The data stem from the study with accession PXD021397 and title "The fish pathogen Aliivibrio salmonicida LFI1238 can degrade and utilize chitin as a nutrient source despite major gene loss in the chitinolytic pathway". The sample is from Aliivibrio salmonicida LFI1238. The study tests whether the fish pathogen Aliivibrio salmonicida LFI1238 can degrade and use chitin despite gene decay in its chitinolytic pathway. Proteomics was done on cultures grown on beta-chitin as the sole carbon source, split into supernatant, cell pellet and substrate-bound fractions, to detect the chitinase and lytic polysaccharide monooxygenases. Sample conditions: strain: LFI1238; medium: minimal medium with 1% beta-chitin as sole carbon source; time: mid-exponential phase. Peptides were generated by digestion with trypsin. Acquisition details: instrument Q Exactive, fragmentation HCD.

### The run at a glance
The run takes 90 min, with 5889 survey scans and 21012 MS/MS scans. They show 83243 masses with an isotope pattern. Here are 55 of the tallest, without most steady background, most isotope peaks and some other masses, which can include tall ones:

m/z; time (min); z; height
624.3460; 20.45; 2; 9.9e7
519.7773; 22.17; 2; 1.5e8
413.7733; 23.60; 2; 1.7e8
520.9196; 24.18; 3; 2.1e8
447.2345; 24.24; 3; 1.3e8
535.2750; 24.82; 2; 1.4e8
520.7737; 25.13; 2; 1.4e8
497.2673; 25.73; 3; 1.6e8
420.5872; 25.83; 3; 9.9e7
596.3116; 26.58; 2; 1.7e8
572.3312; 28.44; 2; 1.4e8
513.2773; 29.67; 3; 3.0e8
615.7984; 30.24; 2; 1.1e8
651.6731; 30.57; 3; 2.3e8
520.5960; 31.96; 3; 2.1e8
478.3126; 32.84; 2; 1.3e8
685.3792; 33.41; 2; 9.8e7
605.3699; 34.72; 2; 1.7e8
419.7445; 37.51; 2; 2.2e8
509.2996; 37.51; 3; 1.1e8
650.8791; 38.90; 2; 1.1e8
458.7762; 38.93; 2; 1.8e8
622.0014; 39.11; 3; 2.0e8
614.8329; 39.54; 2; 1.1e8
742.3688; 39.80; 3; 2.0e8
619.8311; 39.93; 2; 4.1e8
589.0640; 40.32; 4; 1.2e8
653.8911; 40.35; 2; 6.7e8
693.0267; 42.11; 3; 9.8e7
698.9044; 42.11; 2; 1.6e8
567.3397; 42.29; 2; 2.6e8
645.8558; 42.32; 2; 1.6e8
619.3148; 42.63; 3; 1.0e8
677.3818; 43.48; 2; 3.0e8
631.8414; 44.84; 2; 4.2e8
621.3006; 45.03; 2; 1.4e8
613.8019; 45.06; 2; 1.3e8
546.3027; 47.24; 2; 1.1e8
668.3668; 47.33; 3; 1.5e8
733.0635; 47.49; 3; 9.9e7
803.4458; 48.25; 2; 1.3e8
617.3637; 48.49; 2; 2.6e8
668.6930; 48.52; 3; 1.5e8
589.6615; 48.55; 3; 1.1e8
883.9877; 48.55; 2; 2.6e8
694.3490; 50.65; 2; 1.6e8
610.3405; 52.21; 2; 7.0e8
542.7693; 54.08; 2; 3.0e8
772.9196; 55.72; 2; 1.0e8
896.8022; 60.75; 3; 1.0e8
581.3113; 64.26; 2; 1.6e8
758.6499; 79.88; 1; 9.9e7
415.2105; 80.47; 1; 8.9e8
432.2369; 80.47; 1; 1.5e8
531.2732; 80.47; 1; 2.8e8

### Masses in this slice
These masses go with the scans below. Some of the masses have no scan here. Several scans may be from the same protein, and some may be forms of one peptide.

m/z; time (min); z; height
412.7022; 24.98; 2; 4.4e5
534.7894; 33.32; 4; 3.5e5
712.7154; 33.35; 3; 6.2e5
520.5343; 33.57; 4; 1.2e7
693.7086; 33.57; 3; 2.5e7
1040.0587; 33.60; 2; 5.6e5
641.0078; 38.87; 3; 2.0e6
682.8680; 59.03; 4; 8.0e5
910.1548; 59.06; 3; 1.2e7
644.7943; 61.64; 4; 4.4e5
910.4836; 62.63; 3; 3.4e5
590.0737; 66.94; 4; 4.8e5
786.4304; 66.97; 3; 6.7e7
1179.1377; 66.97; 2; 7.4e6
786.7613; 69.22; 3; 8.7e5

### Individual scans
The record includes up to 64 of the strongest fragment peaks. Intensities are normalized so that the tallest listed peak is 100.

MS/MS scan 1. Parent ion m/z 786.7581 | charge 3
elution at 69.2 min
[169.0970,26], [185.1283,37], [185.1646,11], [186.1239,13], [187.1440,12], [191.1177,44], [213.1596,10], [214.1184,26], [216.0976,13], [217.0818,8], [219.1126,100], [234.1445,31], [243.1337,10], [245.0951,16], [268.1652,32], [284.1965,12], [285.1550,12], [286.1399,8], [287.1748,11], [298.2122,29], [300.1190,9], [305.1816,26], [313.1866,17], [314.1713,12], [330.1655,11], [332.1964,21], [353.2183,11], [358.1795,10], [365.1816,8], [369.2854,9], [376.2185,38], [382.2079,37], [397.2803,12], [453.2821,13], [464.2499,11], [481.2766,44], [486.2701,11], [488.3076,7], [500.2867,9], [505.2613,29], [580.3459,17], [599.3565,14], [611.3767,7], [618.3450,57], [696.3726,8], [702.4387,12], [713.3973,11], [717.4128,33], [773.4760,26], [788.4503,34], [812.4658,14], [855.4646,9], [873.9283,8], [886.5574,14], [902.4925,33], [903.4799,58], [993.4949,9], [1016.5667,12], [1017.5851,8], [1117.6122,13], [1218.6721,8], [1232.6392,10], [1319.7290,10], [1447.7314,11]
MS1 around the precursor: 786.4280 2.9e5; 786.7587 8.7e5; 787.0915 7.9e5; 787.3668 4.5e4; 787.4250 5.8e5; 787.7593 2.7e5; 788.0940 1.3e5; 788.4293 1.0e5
Best candidate: FALPAVNVVNTDTIN[Deamidated]AVLEAASK
Conf.: 98%
Peaks accounted for: 169.0970 [PA internal], 185.1283 [AL internal], 185.1646 [VL-CO internal], 186.1239 [VN-CO internal], 191.1177 [a2], 213.1596 [VL internal], 214.1184 [VN internal], 216.0976 [NT internal], 217.0818 [TD internal], 219.1126 [b2], 234.1445 [y2], 243.1337 [LE internal], 268.1652 [PAV internal], 284.1965 [AVL internal], 285.1550 [AVN internal], 286.1399 [N[Deamidated]AV internal], 287.1748 [y3-H2O], 305.1816 [y3], 313.1866 [VNV internal], 314.1713 [LEA internal], 330.1655 [DTI internal], 332.1964 [b3], 353.2183 [ALPA internal], 376.2185 [y4], 382.2079 [PAVN internal], 481.2766 [PAVNV internal], 500.2867 [b5], 505.2613 [y5], 580.3459 [PAVNVV internal], 599.3565 [b6], 618.3450 [y6], 696.3726 [b7-NH3], 713.3973 [b7], 717.4128 [y7], 788.4503 [y8], 812.4658 [b8], 903.4799 [y9], 1016.5667 [y10], 1117.6122 [y11], 1232.6392 [y12], 1447.7314 [y14]

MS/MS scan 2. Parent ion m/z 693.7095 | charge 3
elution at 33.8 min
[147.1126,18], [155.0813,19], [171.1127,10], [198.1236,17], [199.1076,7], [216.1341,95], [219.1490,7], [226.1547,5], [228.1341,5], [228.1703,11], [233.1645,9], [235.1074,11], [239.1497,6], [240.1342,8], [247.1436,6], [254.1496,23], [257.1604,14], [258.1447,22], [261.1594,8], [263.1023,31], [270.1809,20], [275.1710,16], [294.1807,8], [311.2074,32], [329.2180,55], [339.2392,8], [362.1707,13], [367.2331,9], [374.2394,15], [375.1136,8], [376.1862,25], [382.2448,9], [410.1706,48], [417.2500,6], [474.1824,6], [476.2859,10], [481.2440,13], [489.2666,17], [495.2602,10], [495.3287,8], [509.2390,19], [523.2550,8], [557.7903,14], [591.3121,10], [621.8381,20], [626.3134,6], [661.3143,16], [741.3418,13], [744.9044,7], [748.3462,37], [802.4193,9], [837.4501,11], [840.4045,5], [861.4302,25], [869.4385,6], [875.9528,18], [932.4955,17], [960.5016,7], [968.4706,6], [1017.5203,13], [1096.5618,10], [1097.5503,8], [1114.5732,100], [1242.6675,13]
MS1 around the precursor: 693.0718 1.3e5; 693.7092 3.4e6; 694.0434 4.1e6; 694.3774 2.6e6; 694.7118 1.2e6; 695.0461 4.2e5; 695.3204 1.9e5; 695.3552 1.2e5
Best candidate: SKIFDFVKPGVISGDDVQK
Conf.: 99%
Peaks accounted for: 147.1126 [y1], 155.0813 [PG internal], 198.1236 [b2-H2O], 199.1076 [b2-NH3], 216.1341 [b2], 219.1490 [FV-CO internal], 226.1547 [KP internal], 228.1341 [VQ internal], 228.1703 [VK internal], 233.1645 [IF-CO internal], 235.1074 [FD-CO internal], 247.1436 [FV internal], 254.1496 [PGV internal], 257.1604 [y2-H2O], 258.1447 [y2-NH3], 261.1594 [IF internal], 263.1023 [FD internal], 270.1809 [GVI internal], 275.1710 [y2], 311.2074 [b3-H2O], 329.2180 [b3], 362.1707 [DFV internal], 367.2331 [PGVI internal], 374.2394 [y3], 375.1136 [SGDD internal], 376.1862 [IFD internal], 382.2448 [VKPG internal], 410.1706 [FDF internal], 476.2859 [b4], 489.2666 [y4], 509.2390 [FDFV internal], 523.2550 [IFDF internal], 557.7903 [y11 2+], 591.3121 [b5], 621.8381 [y12 2+], 661.3143 [y6], 744.9044 [y14 2+], 748.3462 [y7], 802.4193 [y15 2+], 837.4501 [b7], 861.4302 [y8], 875.9528 [y16 2+], 932.4955 [y17 2+], 960.5016 [y9], 1017.5203 [y10], 1096.5618 [y11-H2O], 1097.5503 [y11-NH3], 1114.5732 [y11], 1242.6675 [y12]

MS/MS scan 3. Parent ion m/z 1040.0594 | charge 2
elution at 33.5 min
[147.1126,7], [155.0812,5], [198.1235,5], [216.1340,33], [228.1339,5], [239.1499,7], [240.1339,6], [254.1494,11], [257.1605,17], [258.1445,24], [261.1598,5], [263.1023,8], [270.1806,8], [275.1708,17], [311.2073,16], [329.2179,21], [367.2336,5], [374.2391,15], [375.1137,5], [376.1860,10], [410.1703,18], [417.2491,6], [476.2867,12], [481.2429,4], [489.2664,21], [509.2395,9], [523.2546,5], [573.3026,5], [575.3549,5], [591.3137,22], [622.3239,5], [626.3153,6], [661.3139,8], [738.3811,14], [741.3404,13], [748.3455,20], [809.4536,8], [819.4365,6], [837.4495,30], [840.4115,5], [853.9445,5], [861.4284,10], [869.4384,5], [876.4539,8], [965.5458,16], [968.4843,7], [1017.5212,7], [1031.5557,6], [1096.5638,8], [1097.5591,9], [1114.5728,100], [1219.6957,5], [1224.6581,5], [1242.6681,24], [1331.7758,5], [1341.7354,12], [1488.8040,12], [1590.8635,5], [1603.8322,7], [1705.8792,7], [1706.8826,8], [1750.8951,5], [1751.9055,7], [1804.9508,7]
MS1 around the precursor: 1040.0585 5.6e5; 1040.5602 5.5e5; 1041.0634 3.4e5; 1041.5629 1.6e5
The same neutral mass as scan 2, at another charge and at about the same time. Shared peaks include scan 2's y3, y4, y6, y7, y8, y10, y11 and y12.
Best candidate: SKIFDFVKPGVISGDDVQK
Conf.: 99%
Peaks accounted for: 147.1126 [y1], 155.0812 [PG internal], 198.1235 [b2-H2O], 216.1340 [b2], 228.1339 [VQ internal], 254.1494 [PGV internal], 257.1605 [y2-H2O], 258.1445 [y2-NH3], 261.1598 [IF internal], 263.1023 [FD internal], 270.1806 [GVI internal], 275.1708 [y2], 311.2073 [b3-H2O], 329.2179 [b3], 367.2336 [PGVI internal], 374.2391 [y3], 375.1137 [SGDD internal], 376.1860 [IFD internal], 410.1703 [FDF internal], 476.2867 [b4], 489.2664 [y4], 509.2395 [FDFV internal], 523.2546 [IFDF internal], 573.3026 [b5-H2O], 591.3137 [b5], 661.3139 [y6], 738.3811 [b6], 748.3455 [y7], 809.4536 [a7], 819.4365 [b7-H2O], 837.4495 [b7], 861.4284 [y8], 965.5458 [b8], 1017.5212 [y10], 1096.5638 [y11-H2O], 1097.5591 [y11-H2O iso1], 1114.5728 [y11], 1224.6581 [y12-H2O], 1242.6681 [y12], 1331.7758 [b12], 1341.7354 [y13], 1488.8040 [y14], 1590.8635 [b15], 1603.8322 [y15], 1705.8792 [b16], 1706.8826 [b16 iso1], 1750.8951 [y16], 1751.9055 [y16 iso1], 1804.9508 [b17]

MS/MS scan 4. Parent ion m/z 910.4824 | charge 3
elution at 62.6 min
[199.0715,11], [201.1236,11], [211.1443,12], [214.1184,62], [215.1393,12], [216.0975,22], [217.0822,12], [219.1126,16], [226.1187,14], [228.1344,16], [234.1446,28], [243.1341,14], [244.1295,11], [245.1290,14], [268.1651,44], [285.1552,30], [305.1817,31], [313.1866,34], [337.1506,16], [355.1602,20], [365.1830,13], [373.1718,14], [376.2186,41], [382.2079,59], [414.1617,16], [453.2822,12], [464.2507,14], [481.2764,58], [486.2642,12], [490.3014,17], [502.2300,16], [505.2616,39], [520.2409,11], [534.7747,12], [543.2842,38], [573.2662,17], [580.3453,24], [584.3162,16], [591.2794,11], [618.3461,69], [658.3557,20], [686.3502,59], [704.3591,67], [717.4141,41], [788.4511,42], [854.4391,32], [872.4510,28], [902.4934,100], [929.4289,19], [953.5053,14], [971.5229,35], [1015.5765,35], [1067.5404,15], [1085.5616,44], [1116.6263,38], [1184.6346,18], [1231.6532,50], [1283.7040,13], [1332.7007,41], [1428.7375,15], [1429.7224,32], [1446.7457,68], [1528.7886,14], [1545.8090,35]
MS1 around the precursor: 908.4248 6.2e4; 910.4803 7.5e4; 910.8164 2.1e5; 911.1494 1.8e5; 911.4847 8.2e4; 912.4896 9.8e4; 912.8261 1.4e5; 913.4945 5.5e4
Relative to scan 1, the neutral mass is about 371.17 Da heavier. Recurring here: scan 1's y2, y3, y4, y5, y6, y7 and y8.
Best candidate: EN[Deamidated]KFALPAVNVVNTDTINAVLEAASK
Conf.: 95%
Peaks accounted for: 211.1443 [LP internal], 214.1184 [VN internal], 215.1393 [TI internal], 216.0975 [NT internal], 217.0822 [a2], 219.1126 [FA internal], 228.1344 [IN internal], 234.1446 [y2], 243.1341 [LE internal], 244.1295 [y5-H2O 2+], 268.1651 [PAV internal], 285.1552 [AVN internal], 305.1817 [y3], 313.1866 [VNV internal], 355.1602 [b3-H2O], 373.1718 [b3], 376.2186 [y4], 382.2079 [PAVN internal], 481.2764 [PAVNV internal], 486.2642 [b9 2+], 502.2300 [b4-H2O], 505.2616 [y5], 520.2409 [b4], 534.7747 [b10-NH3 2+], 543.2842 [b10 2+], 573.2662 [b5-H2O], 580.3453 [PAVNVV internal], 591.2794 [b5], 618.3461 [y6], 686.3502 [b6-H2O], 704.3591 [b6], 717.4141 [y7], 788.4511 [y8], 854.4391 [b8-H2O], 872.4510 [b8], 902.4934 [y9], 953.5053 [b9-H2O], 971.5229 [b9], 1015.5765 [y10], 1085.5616 [b10], 1116.6263 [y11], 1184.6346 [b11], 1231.6532 [y12], 1283.7040 [b12], 1332.7007 [y13], 1428.7375 [y14-H2O], 1429.7224 [y14-NH3], 1446.7457 [y14], 1528.7886 [y15-NH3], 1545.8090 [y15]

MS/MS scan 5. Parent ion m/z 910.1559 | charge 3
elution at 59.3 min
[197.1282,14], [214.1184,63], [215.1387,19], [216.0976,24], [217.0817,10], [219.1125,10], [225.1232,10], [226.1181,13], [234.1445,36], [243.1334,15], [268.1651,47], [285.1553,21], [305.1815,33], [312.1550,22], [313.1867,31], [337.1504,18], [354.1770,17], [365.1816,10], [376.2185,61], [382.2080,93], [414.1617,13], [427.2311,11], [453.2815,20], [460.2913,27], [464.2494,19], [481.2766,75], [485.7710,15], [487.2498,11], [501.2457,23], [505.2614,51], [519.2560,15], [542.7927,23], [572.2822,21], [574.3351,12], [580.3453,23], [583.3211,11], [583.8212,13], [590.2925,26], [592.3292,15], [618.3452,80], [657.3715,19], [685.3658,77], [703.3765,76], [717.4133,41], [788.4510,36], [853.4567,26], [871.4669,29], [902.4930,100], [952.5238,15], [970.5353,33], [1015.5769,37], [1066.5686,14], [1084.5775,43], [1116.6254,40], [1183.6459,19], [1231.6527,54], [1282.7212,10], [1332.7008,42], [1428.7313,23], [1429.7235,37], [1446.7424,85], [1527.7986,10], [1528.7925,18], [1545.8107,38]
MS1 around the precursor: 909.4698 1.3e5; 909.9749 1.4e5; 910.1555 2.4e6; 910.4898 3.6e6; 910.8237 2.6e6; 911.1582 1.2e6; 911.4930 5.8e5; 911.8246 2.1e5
Relative to scan 4, the neutral mass is about 0.98 Da lighter. The peaks in common include scan 4's y8, y9, y10, y11, y12, y13, y14 and y15. Moved by the same mass: scan 4's b4 to 519.2560, b5 to 590.2925, b6 to 703.3765, b8 to 871.4669, b9 to 970.5353.
Best candidate: ENKFALPAVNVVNTDTINAVLEAASK
Conf.: 99%
Peaks accounted for: 197.1282 [TI-H2O internal], 214.1184 [VN internal], 215.1387 [TI internal], 216.0976 [a2], 217.0817 [TD internal], 219.1125 [FA internal], 225.1232 [LE-H2O internal], 234.1445 [y2], 243.1334 [LE internal], 268.1651 [PAV internal], 285.1553 [AVN internal], 305.1815 [y3], 313.1867 [VNV internal], 354.1770 [b3-H2O], 376.2185 [y4], 382.2080 [PAVN internal], 427.2311 [b8-H2O 2+], 460.2913 [KFAL internal], 481.2766 [PAVNV internal], 485.7710 [b9 2+], 487.2498 [y5-H2O], 501.2457 [b4-H2O], 505.2614 [y5], 519.2560 [b4], 542.7927 [b10 2+], 572.2822 [b5-H2O], 580.3453 [PAVNVV internal], 583.3211 [b11-H2O 2+], 583.8212 [b11-H2O 2+ iso1], 590.2925 [b5], 592.3292 [b11 2+], 618.3452 [y6], 685.3658 [b6-H2O], 703.3765 [b6], 717.4133 [y7], 788.4510 [y8], 853.4567 [b8-H2O], 871.4669 [b8], 902.4930 [y9], 952.5238 [b9-H2O], 970.5353 [b9], 1015.5769 [y10], 1066.5686 [b10-H2O], 1084.5775 [b10], 1116.6254 [y11], 1183.6459 [b11], 1231.6527 [y12], 1282.7212 [b12], 1332.7008 [y13], 1428.7313 [y14-H2O], 1429.7235 [y14-NH3], 1446.7424 [y14], 1527.7986 [y15-H2O], 1528.7925 [y15-NH3], 1545.8107 [y15]

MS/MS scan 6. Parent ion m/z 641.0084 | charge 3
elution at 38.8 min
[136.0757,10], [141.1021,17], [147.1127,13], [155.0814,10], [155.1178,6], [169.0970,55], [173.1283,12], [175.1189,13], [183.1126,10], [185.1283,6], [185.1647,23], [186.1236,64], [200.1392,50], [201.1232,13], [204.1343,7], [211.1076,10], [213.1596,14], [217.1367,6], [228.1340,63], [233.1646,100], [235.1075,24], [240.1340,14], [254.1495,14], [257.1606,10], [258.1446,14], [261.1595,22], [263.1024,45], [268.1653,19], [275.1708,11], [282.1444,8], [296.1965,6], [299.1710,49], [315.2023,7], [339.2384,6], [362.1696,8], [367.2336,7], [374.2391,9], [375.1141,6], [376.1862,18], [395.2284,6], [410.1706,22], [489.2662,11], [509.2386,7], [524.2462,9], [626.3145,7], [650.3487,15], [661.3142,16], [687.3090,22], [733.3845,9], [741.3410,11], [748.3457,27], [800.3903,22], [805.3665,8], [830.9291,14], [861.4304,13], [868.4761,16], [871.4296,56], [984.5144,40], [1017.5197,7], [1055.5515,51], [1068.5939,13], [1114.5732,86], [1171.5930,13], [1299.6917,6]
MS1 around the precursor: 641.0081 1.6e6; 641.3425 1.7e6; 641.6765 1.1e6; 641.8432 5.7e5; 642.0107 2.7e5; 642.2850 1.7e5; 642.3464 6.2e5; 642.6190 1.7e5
Against scan 3, the neutral mass is about 158.10 Da lighter. Shared peaks include scan 3's y2, y3, y4, y6, y7, y8, y10 and y11.
Best candidate: IFDFVK[Carbamidomethyl]PGVISGDDVQK
Conf.: 75%
Peaks accounted for: 147.1127 [y1], 233.1646 [a2], 254.1495 [PGV internal], 257.1606 [y2-H2O], 258.1446 [y2-NH3], 261.1595 [b2], 275.1708 [y2], 362.1696 [DFV internal], 367.2336 [PGVI internal], 374.2391 [y3], 375.1141 [SGDD internal], 376.1862 [b3], 410.1706 [FDF internal], 489.2662 [y4], 509.2386 [FDFV internal], 650.3487 [y12 2+], 661.3142 [y6], 748.3457 [y7], 830.9291 [y15 2+], 861.4304 [y8], 1017.5197 [y10], 1114.5732 [y11], 1299.6917 [y12]

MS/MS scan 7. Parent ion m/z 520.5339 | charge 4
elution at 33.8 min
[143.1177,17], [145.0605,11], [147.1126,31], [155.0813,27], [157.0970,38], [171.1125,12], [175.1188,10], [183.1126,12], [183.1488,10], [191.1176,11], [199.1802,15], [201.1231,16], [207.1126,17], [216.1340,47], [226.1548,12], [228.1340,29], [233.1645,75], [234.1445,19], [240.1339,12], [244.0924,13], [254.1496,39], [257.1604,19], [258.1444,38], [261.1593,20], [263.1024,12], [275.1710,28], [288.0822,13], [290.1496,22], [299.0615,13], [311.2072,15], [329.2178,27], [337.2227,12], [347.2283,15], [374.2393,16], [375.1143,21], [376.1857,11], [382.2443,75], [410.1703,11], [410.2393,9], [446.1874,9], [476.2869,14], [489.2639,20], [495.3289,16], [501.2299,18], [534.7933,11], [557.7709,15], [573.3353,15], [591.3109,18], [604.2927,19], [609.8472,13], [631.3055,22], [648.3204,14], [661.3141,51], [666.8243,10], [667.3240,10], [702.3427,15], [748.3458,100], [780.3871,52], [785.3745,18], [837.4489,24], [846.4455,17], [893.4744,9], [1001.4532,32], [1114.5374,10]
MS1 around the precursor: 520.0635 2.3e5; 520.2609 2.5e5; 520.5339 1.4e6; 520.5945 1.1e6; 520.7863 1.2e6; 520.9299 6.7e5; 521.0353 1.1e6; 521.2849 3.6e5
Same neutral mass as scan 2, at another charge and at about the same time. Shared peaks include scan 2's b5, b7, y1, y2, y3, y4, y6 and y7.
Best candidate: SKIFDFVKPGVISGDDVQK
Conf.: 99%
Peaks accounted for: 147.1126 [y1], 216.1340 [b2], 254.1496 [PGV internal], 257.1604 [y2-H2O], 258.1444 [y2-NH3], 275.1710 [y2], 288.0822 [GDD internal], 311.2072 [b3-H2O], 329.2178 [b3], 374.2393 [y3], 375.1143 [SGDD internal], 376.1857 [IFD internal], 382.2443 [VKPG internal], 410.1703 [FDF internal], 476.2869 [b4], 489.2639 [y4], 591.3109 [b5], 604.2927 [y5], 609.8472 [b11 2+], 661.3141 [y6], 748.3458 [y7], 837.4489 [b7]
Further peaks fit a co-eluting peptide: GVAAFLSEHADDLSK (3+, m/z 520.60): 157.0970 [b2], 228.1340 [b3], 234.1445 [y2], 347.2283 [y3], 648.3204 [y6], 785.3745 [y7], 1001.4532 [y9], 1114.5374 [y10]

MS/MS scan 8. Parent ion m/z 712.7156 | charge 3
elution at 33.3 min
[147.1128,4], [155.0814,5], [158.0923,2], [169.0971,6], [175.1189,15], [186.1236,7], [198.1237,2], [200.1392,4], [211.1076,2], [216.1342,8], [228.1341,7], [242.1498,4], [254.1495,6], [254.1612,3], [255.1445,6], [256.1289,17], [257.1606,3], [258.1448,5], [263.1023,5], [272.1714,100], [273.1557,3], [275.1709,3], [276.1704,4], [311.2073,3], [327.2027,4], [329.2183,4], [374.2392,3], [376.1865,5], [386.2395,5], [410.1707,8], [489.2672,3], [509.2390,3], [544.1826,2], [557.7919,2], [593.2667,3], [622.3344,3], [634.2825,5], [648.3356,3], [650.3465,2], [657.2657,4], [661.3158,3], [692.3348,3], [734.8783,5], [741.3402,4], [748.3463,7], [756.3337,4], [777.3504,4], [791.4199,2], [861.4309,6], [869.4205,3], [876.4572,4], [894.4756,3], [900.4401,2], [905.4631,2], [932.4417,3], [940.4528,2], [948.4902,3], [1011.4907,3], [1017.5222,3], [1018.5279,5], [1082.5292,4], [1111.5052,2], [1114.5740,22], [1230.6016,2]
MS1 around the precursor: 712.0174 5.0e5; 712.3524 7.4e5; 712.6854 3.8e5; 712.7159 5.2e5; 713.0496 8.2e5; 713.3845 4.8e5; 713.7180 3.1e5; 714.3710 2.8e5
Compared with scan 2, this peptide measures about 57.02 Da heavier. Shared peaks include that scan's y3, y4, y6, y7, y8, y10, y11 and y11 2+. Moved by the same mass: that scan's b2 to 273.1557, b3 to 386.2395, b5 to 648.3356, b7 to 894.4756.
Best candidate: [Carbamidomethyl]-SKIFDFVKPGVISGDDVQK
Conf.: 65%
Next best: SK[Carbamidomethyl]IFDFVKPGVISGDDVQK 5%
Peaks accounted for, assuming the first: 147.1128 [y1], 254.1495 [PGV internal], 255.1445 [b2-H2O], 256.1289 [b2-NH3], 257.1606 [y2-H2O], 258.1448 [y2-NH3], 273.1557 [b2], 275.1709 [y2], 374.2392 [y3], 376.1865 [IFD internal], 386.2395 [b3], 410.1707 [FDF internal], 489.2672 [y4], 509.2390 [FDFV internal], 557.7919 [y11 2+], 648.3356 [b5], 661.3158 [y6], 748.3463 [y7], 861.4309 [y8], 876.4572 [b7-H2O], 894.4756 [b7], 1017.5222 [y10], 1114.5740 [y11]

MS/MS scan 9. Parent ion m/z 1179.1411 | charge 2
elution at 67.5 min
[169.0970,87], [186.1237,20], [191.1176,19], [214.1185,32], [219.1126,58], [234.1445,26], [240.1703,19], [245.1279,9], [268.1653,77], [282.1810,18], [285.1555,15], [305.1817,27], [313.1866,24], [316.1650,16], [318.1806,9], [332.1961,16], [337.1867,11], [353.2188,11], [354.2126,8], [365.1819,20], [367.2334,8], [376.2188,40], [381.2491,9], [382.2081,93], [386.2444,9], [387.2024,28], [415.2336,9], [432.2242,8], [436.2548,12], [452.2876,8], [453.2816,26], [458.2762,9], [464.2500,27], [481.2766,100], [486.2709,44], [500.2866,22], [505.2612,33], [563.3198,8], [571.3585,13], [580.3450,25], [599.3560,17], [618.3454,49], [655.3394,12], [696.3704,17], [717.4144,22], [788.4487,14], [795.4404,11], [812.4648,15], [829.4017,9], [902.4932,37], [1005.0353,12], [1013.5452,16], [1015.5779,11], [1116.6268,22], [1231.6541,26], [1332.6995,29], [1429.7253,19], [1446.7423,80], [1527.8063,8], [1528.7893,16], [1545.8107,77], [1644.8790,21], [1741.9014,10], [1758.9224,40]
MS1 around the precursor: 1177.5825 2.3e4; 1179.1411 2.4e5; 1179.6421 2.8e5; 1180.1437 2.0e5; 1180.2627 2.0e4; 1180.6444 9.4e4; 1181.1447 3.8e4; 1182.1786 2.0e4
Compared with scan 1, the neutral mass is about 0.98 Da lighter. Shared peaks include scan 1's b8, y2, y3, y4, y5, y6, y7 and y8. Moved by the same mass: scan 1's y9 to 902.4932, y10 to 1015.5779, y11 to 1116.6268, y12 to 1231.6541, y14 to 1446.7423.
Best candidate: FALPAVNVVNTDTINAVLEAASK
Conf.: 99%
Peaks accounted for: 169.0970 [PA internal], 186.1237 [VN-CO internal], 191.1176 [a2], 214.1185 [VN internal], 219.1126 [b2], 234.1445 [y2], 268.1653 [PAV internal], 282.1810 [ALP internal], 285.1555 [AVN internal], 305.1817 [y3], 313.1866 [VNV internal], 332.1961 [b3], 353.2188 [ALPA internal], 376.2188 [y4], 381.2491 [LPAV internal], 382.2081 [PAVN internal], 481.2766 [PAVNV internal], 500.2866 [b5], 505.2612 [y5], 571.3585 [a6], 580.3450 [PAVNVV internal], 599.3560 [b6], 618.3454 [y6], 696.3704 [b7-NH3], 717.4144 [y7], 788.4487 [y8], 795.4404 [b8-NH3], 812.4648 [b8], 902.4932 [y9], 1005.0353 [y20-NH3 2+], 1013.5452 [y20 2+], 1015.5779 [y10], 1116.6268 [y11], 1231.6541 [y12], 1332.6995 [y13], 1429.7253 [y14-NH3], 1446.7423 [y14], 1527.8063 [y15-H2O], 1528.7893 [y15-NH3], 1545.8107 [y15], 1644.8790 [y16], 1741.9014 [y17-NH3], 1758.9224 [y17]

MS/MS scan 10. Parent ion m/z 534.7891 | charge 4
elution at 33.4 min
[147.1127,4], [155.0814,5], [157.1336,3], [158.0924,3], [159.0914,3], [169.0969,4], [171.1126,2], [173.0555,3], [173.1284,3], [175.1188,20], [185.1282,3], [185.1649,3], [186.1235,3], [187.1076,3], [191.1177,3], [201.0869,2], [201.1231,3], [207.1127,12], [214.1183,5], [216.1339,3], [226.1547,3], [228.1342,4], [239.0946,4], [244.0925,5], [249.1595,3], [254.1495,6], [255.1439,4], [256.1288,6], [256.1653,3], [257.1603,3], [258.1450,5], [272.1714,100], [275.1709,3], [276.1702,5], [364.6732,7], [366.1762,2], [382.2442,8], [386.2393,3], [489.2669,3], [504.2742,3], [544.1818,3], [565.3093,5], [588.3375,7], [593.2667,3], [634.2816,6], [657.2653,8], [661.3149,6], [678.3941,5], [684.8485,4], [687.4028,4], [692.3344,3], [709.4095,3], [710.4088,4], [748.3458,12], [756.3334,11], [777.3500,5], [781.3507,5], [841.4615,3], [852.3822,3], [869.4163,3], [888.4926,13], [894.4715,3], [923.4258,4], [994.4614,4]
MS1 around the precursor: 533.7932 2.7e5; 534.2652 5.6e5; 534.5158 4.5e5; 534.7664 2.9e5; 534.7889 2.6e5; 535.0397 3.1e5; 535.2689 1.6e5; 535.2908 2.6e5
Best candidate: [Carbamidomethyl]-SKIFDFVKPGVISGDDVQK
Conf.: 35%
Peaks accounted for: 147.1127 [y1], 255.1439 [b2-H2O], 256.1288 [b2-NH3], 257.1603 [y2-H2O], 258.1450 [y2-NH3], 275.1709 [y2], 386.2393 [b3], 489.2669 [y4], 661.3149 [y6], 748.3458 [y7], 894.4715 [b7]

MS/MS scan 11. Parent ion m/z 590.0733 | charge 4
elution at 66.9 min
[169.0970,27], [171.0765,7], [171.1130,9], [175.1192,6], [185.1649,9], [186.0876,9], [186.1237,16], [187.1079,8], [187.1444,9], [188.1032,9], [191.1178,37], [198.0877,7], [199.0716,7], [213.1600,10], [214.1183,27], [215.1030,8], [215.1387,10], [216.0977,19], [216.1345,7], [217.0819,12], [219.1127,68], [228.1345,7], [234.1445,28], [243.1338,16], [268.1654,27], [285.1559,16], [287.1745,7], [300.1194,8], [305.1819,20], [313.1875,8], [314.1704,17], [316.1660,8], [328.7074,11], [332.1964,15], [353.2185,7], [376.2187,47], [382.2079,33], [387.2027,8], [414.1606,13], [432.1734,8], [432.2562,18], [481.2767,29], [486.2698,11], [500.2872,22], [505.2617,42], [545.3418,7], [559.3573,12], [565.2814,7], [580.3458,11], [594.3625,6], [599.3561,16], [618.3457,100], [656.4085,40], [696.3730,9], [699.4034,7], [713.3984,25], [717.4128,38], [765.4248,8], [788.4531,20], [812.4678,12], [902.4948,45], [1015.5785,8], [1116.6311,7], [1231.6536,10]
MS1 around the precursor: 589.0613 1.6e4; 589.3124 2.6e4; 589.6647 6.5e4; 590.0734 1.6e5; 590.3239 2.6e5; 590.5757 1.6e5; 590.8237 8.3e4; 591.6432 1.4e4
The same neutral mass as scan 9, at another charge. Shared peaks include that scan's y5, y6, y7, y8, y9, y10, y11 and y12.
Best candidate: FALPAVNVVNTDTINAVLEAASK
Conf.: 99%
Peaks accounted for: 169.0970 [PA internal], 171.1130 [AV internal], 185.1649 [VL-CO internal], 186.0876 [NA internal], 186.1237 [VN-CO internal], 187.1444 [TI-CO internal], 188.1032 [NT-CO internal], 191.1178 [a2], 198.0877 [NT-H2O internal], 199.0716 [TD-H2O internal], 213.1600 [VL internal], 214.1183 [VN internal], 215.1387 [TI internal], 216.0977 [NT internal], 216.1345 [y2-H2O], 217.0819 [TD internal], 219.1127 [b2], 228.1345 [IN internal], 234.1445 [y2], 243.1338 [LE internal], 268.1654 [PAV internal], 285.1559 [AVN internal], 287.1745 [y3-H2O], 305.1819 [y3], 313.1875 [VNV internal], 314.1704 [LEA internal], 332.1964 [b3], 353.2185 [ALPA internal], 376.2187 [y4], 382.2079 [PAVN internal], 432.1734 [NTDT internal], 481.2767 [PAVNV internal], 500.2872 [b5], 505.2617 [y5], 580.3458 [PAVNVV internal], 599.3561 [b6], 618.3457 [y6], 696.3730 [b7-NH3], 699.4034 [y7-H2O], 713.3984 [b7], 717.4128 [y7], 788.4531 [y8], 812.4678 [b8], 902.4948 [y9], 1015.5785 [y10], 1116.6311 [y11], 1231.6536 [y12]

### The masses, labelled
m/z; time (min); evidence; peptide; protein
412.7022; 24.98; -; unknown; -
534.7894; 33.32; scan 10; [Carbamidomethyl]-SKIFDFVKPGVISGDDVQK (only a guess); fbaA, if the peptide is right
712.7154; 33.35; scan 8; [Carbamidomethyl]-SKIFDFVKPGVISGDDVQK (uncertain); fbaA, if the peptide is right
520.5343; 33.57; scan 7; SKIFDFVKPGVISGDDVQK; fbaA
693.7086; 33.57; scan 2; SKIFDFVKPGVISGDDVQK; fbaA
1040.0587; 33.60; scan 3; SKIFDFVKPGVISGDDVQK; fbaA
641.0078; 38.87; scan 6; IFDFVK[Carbamidomethyl]PGVISGDDVQK (uncertain); fbaA, if the peptide is right
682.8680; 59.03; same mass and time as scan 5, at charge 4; ENKFALPAVNVVNTDTINAVLEAASK; fbaA
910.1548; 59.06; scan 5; ENKFALPAVNVVNTDTINAVLEAASK; fbaA
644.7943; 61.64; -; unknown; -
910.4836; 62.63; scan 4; EN[Deamidated]KFALPAVNVVNTDTINAVLEAASK; fbaA
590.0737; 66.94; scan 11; FALPAVNVVNTDTINAVLEAASK; fbaA
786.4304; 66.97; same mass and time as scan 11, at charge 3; FALPAVNVVNTDTINAVLEAASK; fbaA
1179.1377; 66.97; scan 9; FALPAVNVVNTDTINAVLEAASK; fbaA
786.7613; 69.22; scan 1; FALPAVNVVNTDTIN[Deamidated]AVLEAASK; fbaA

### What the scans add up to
- Scans 1, 2, 3, 4, 5, 7, 9 and 11: 3 peptides of Fructose-bisphosphate aldolase (fbaA, B6EMW3). These scans cover residues 2-20 and 27-52 of its 358 residues. Scans 6, 8 and 10 may belong here too.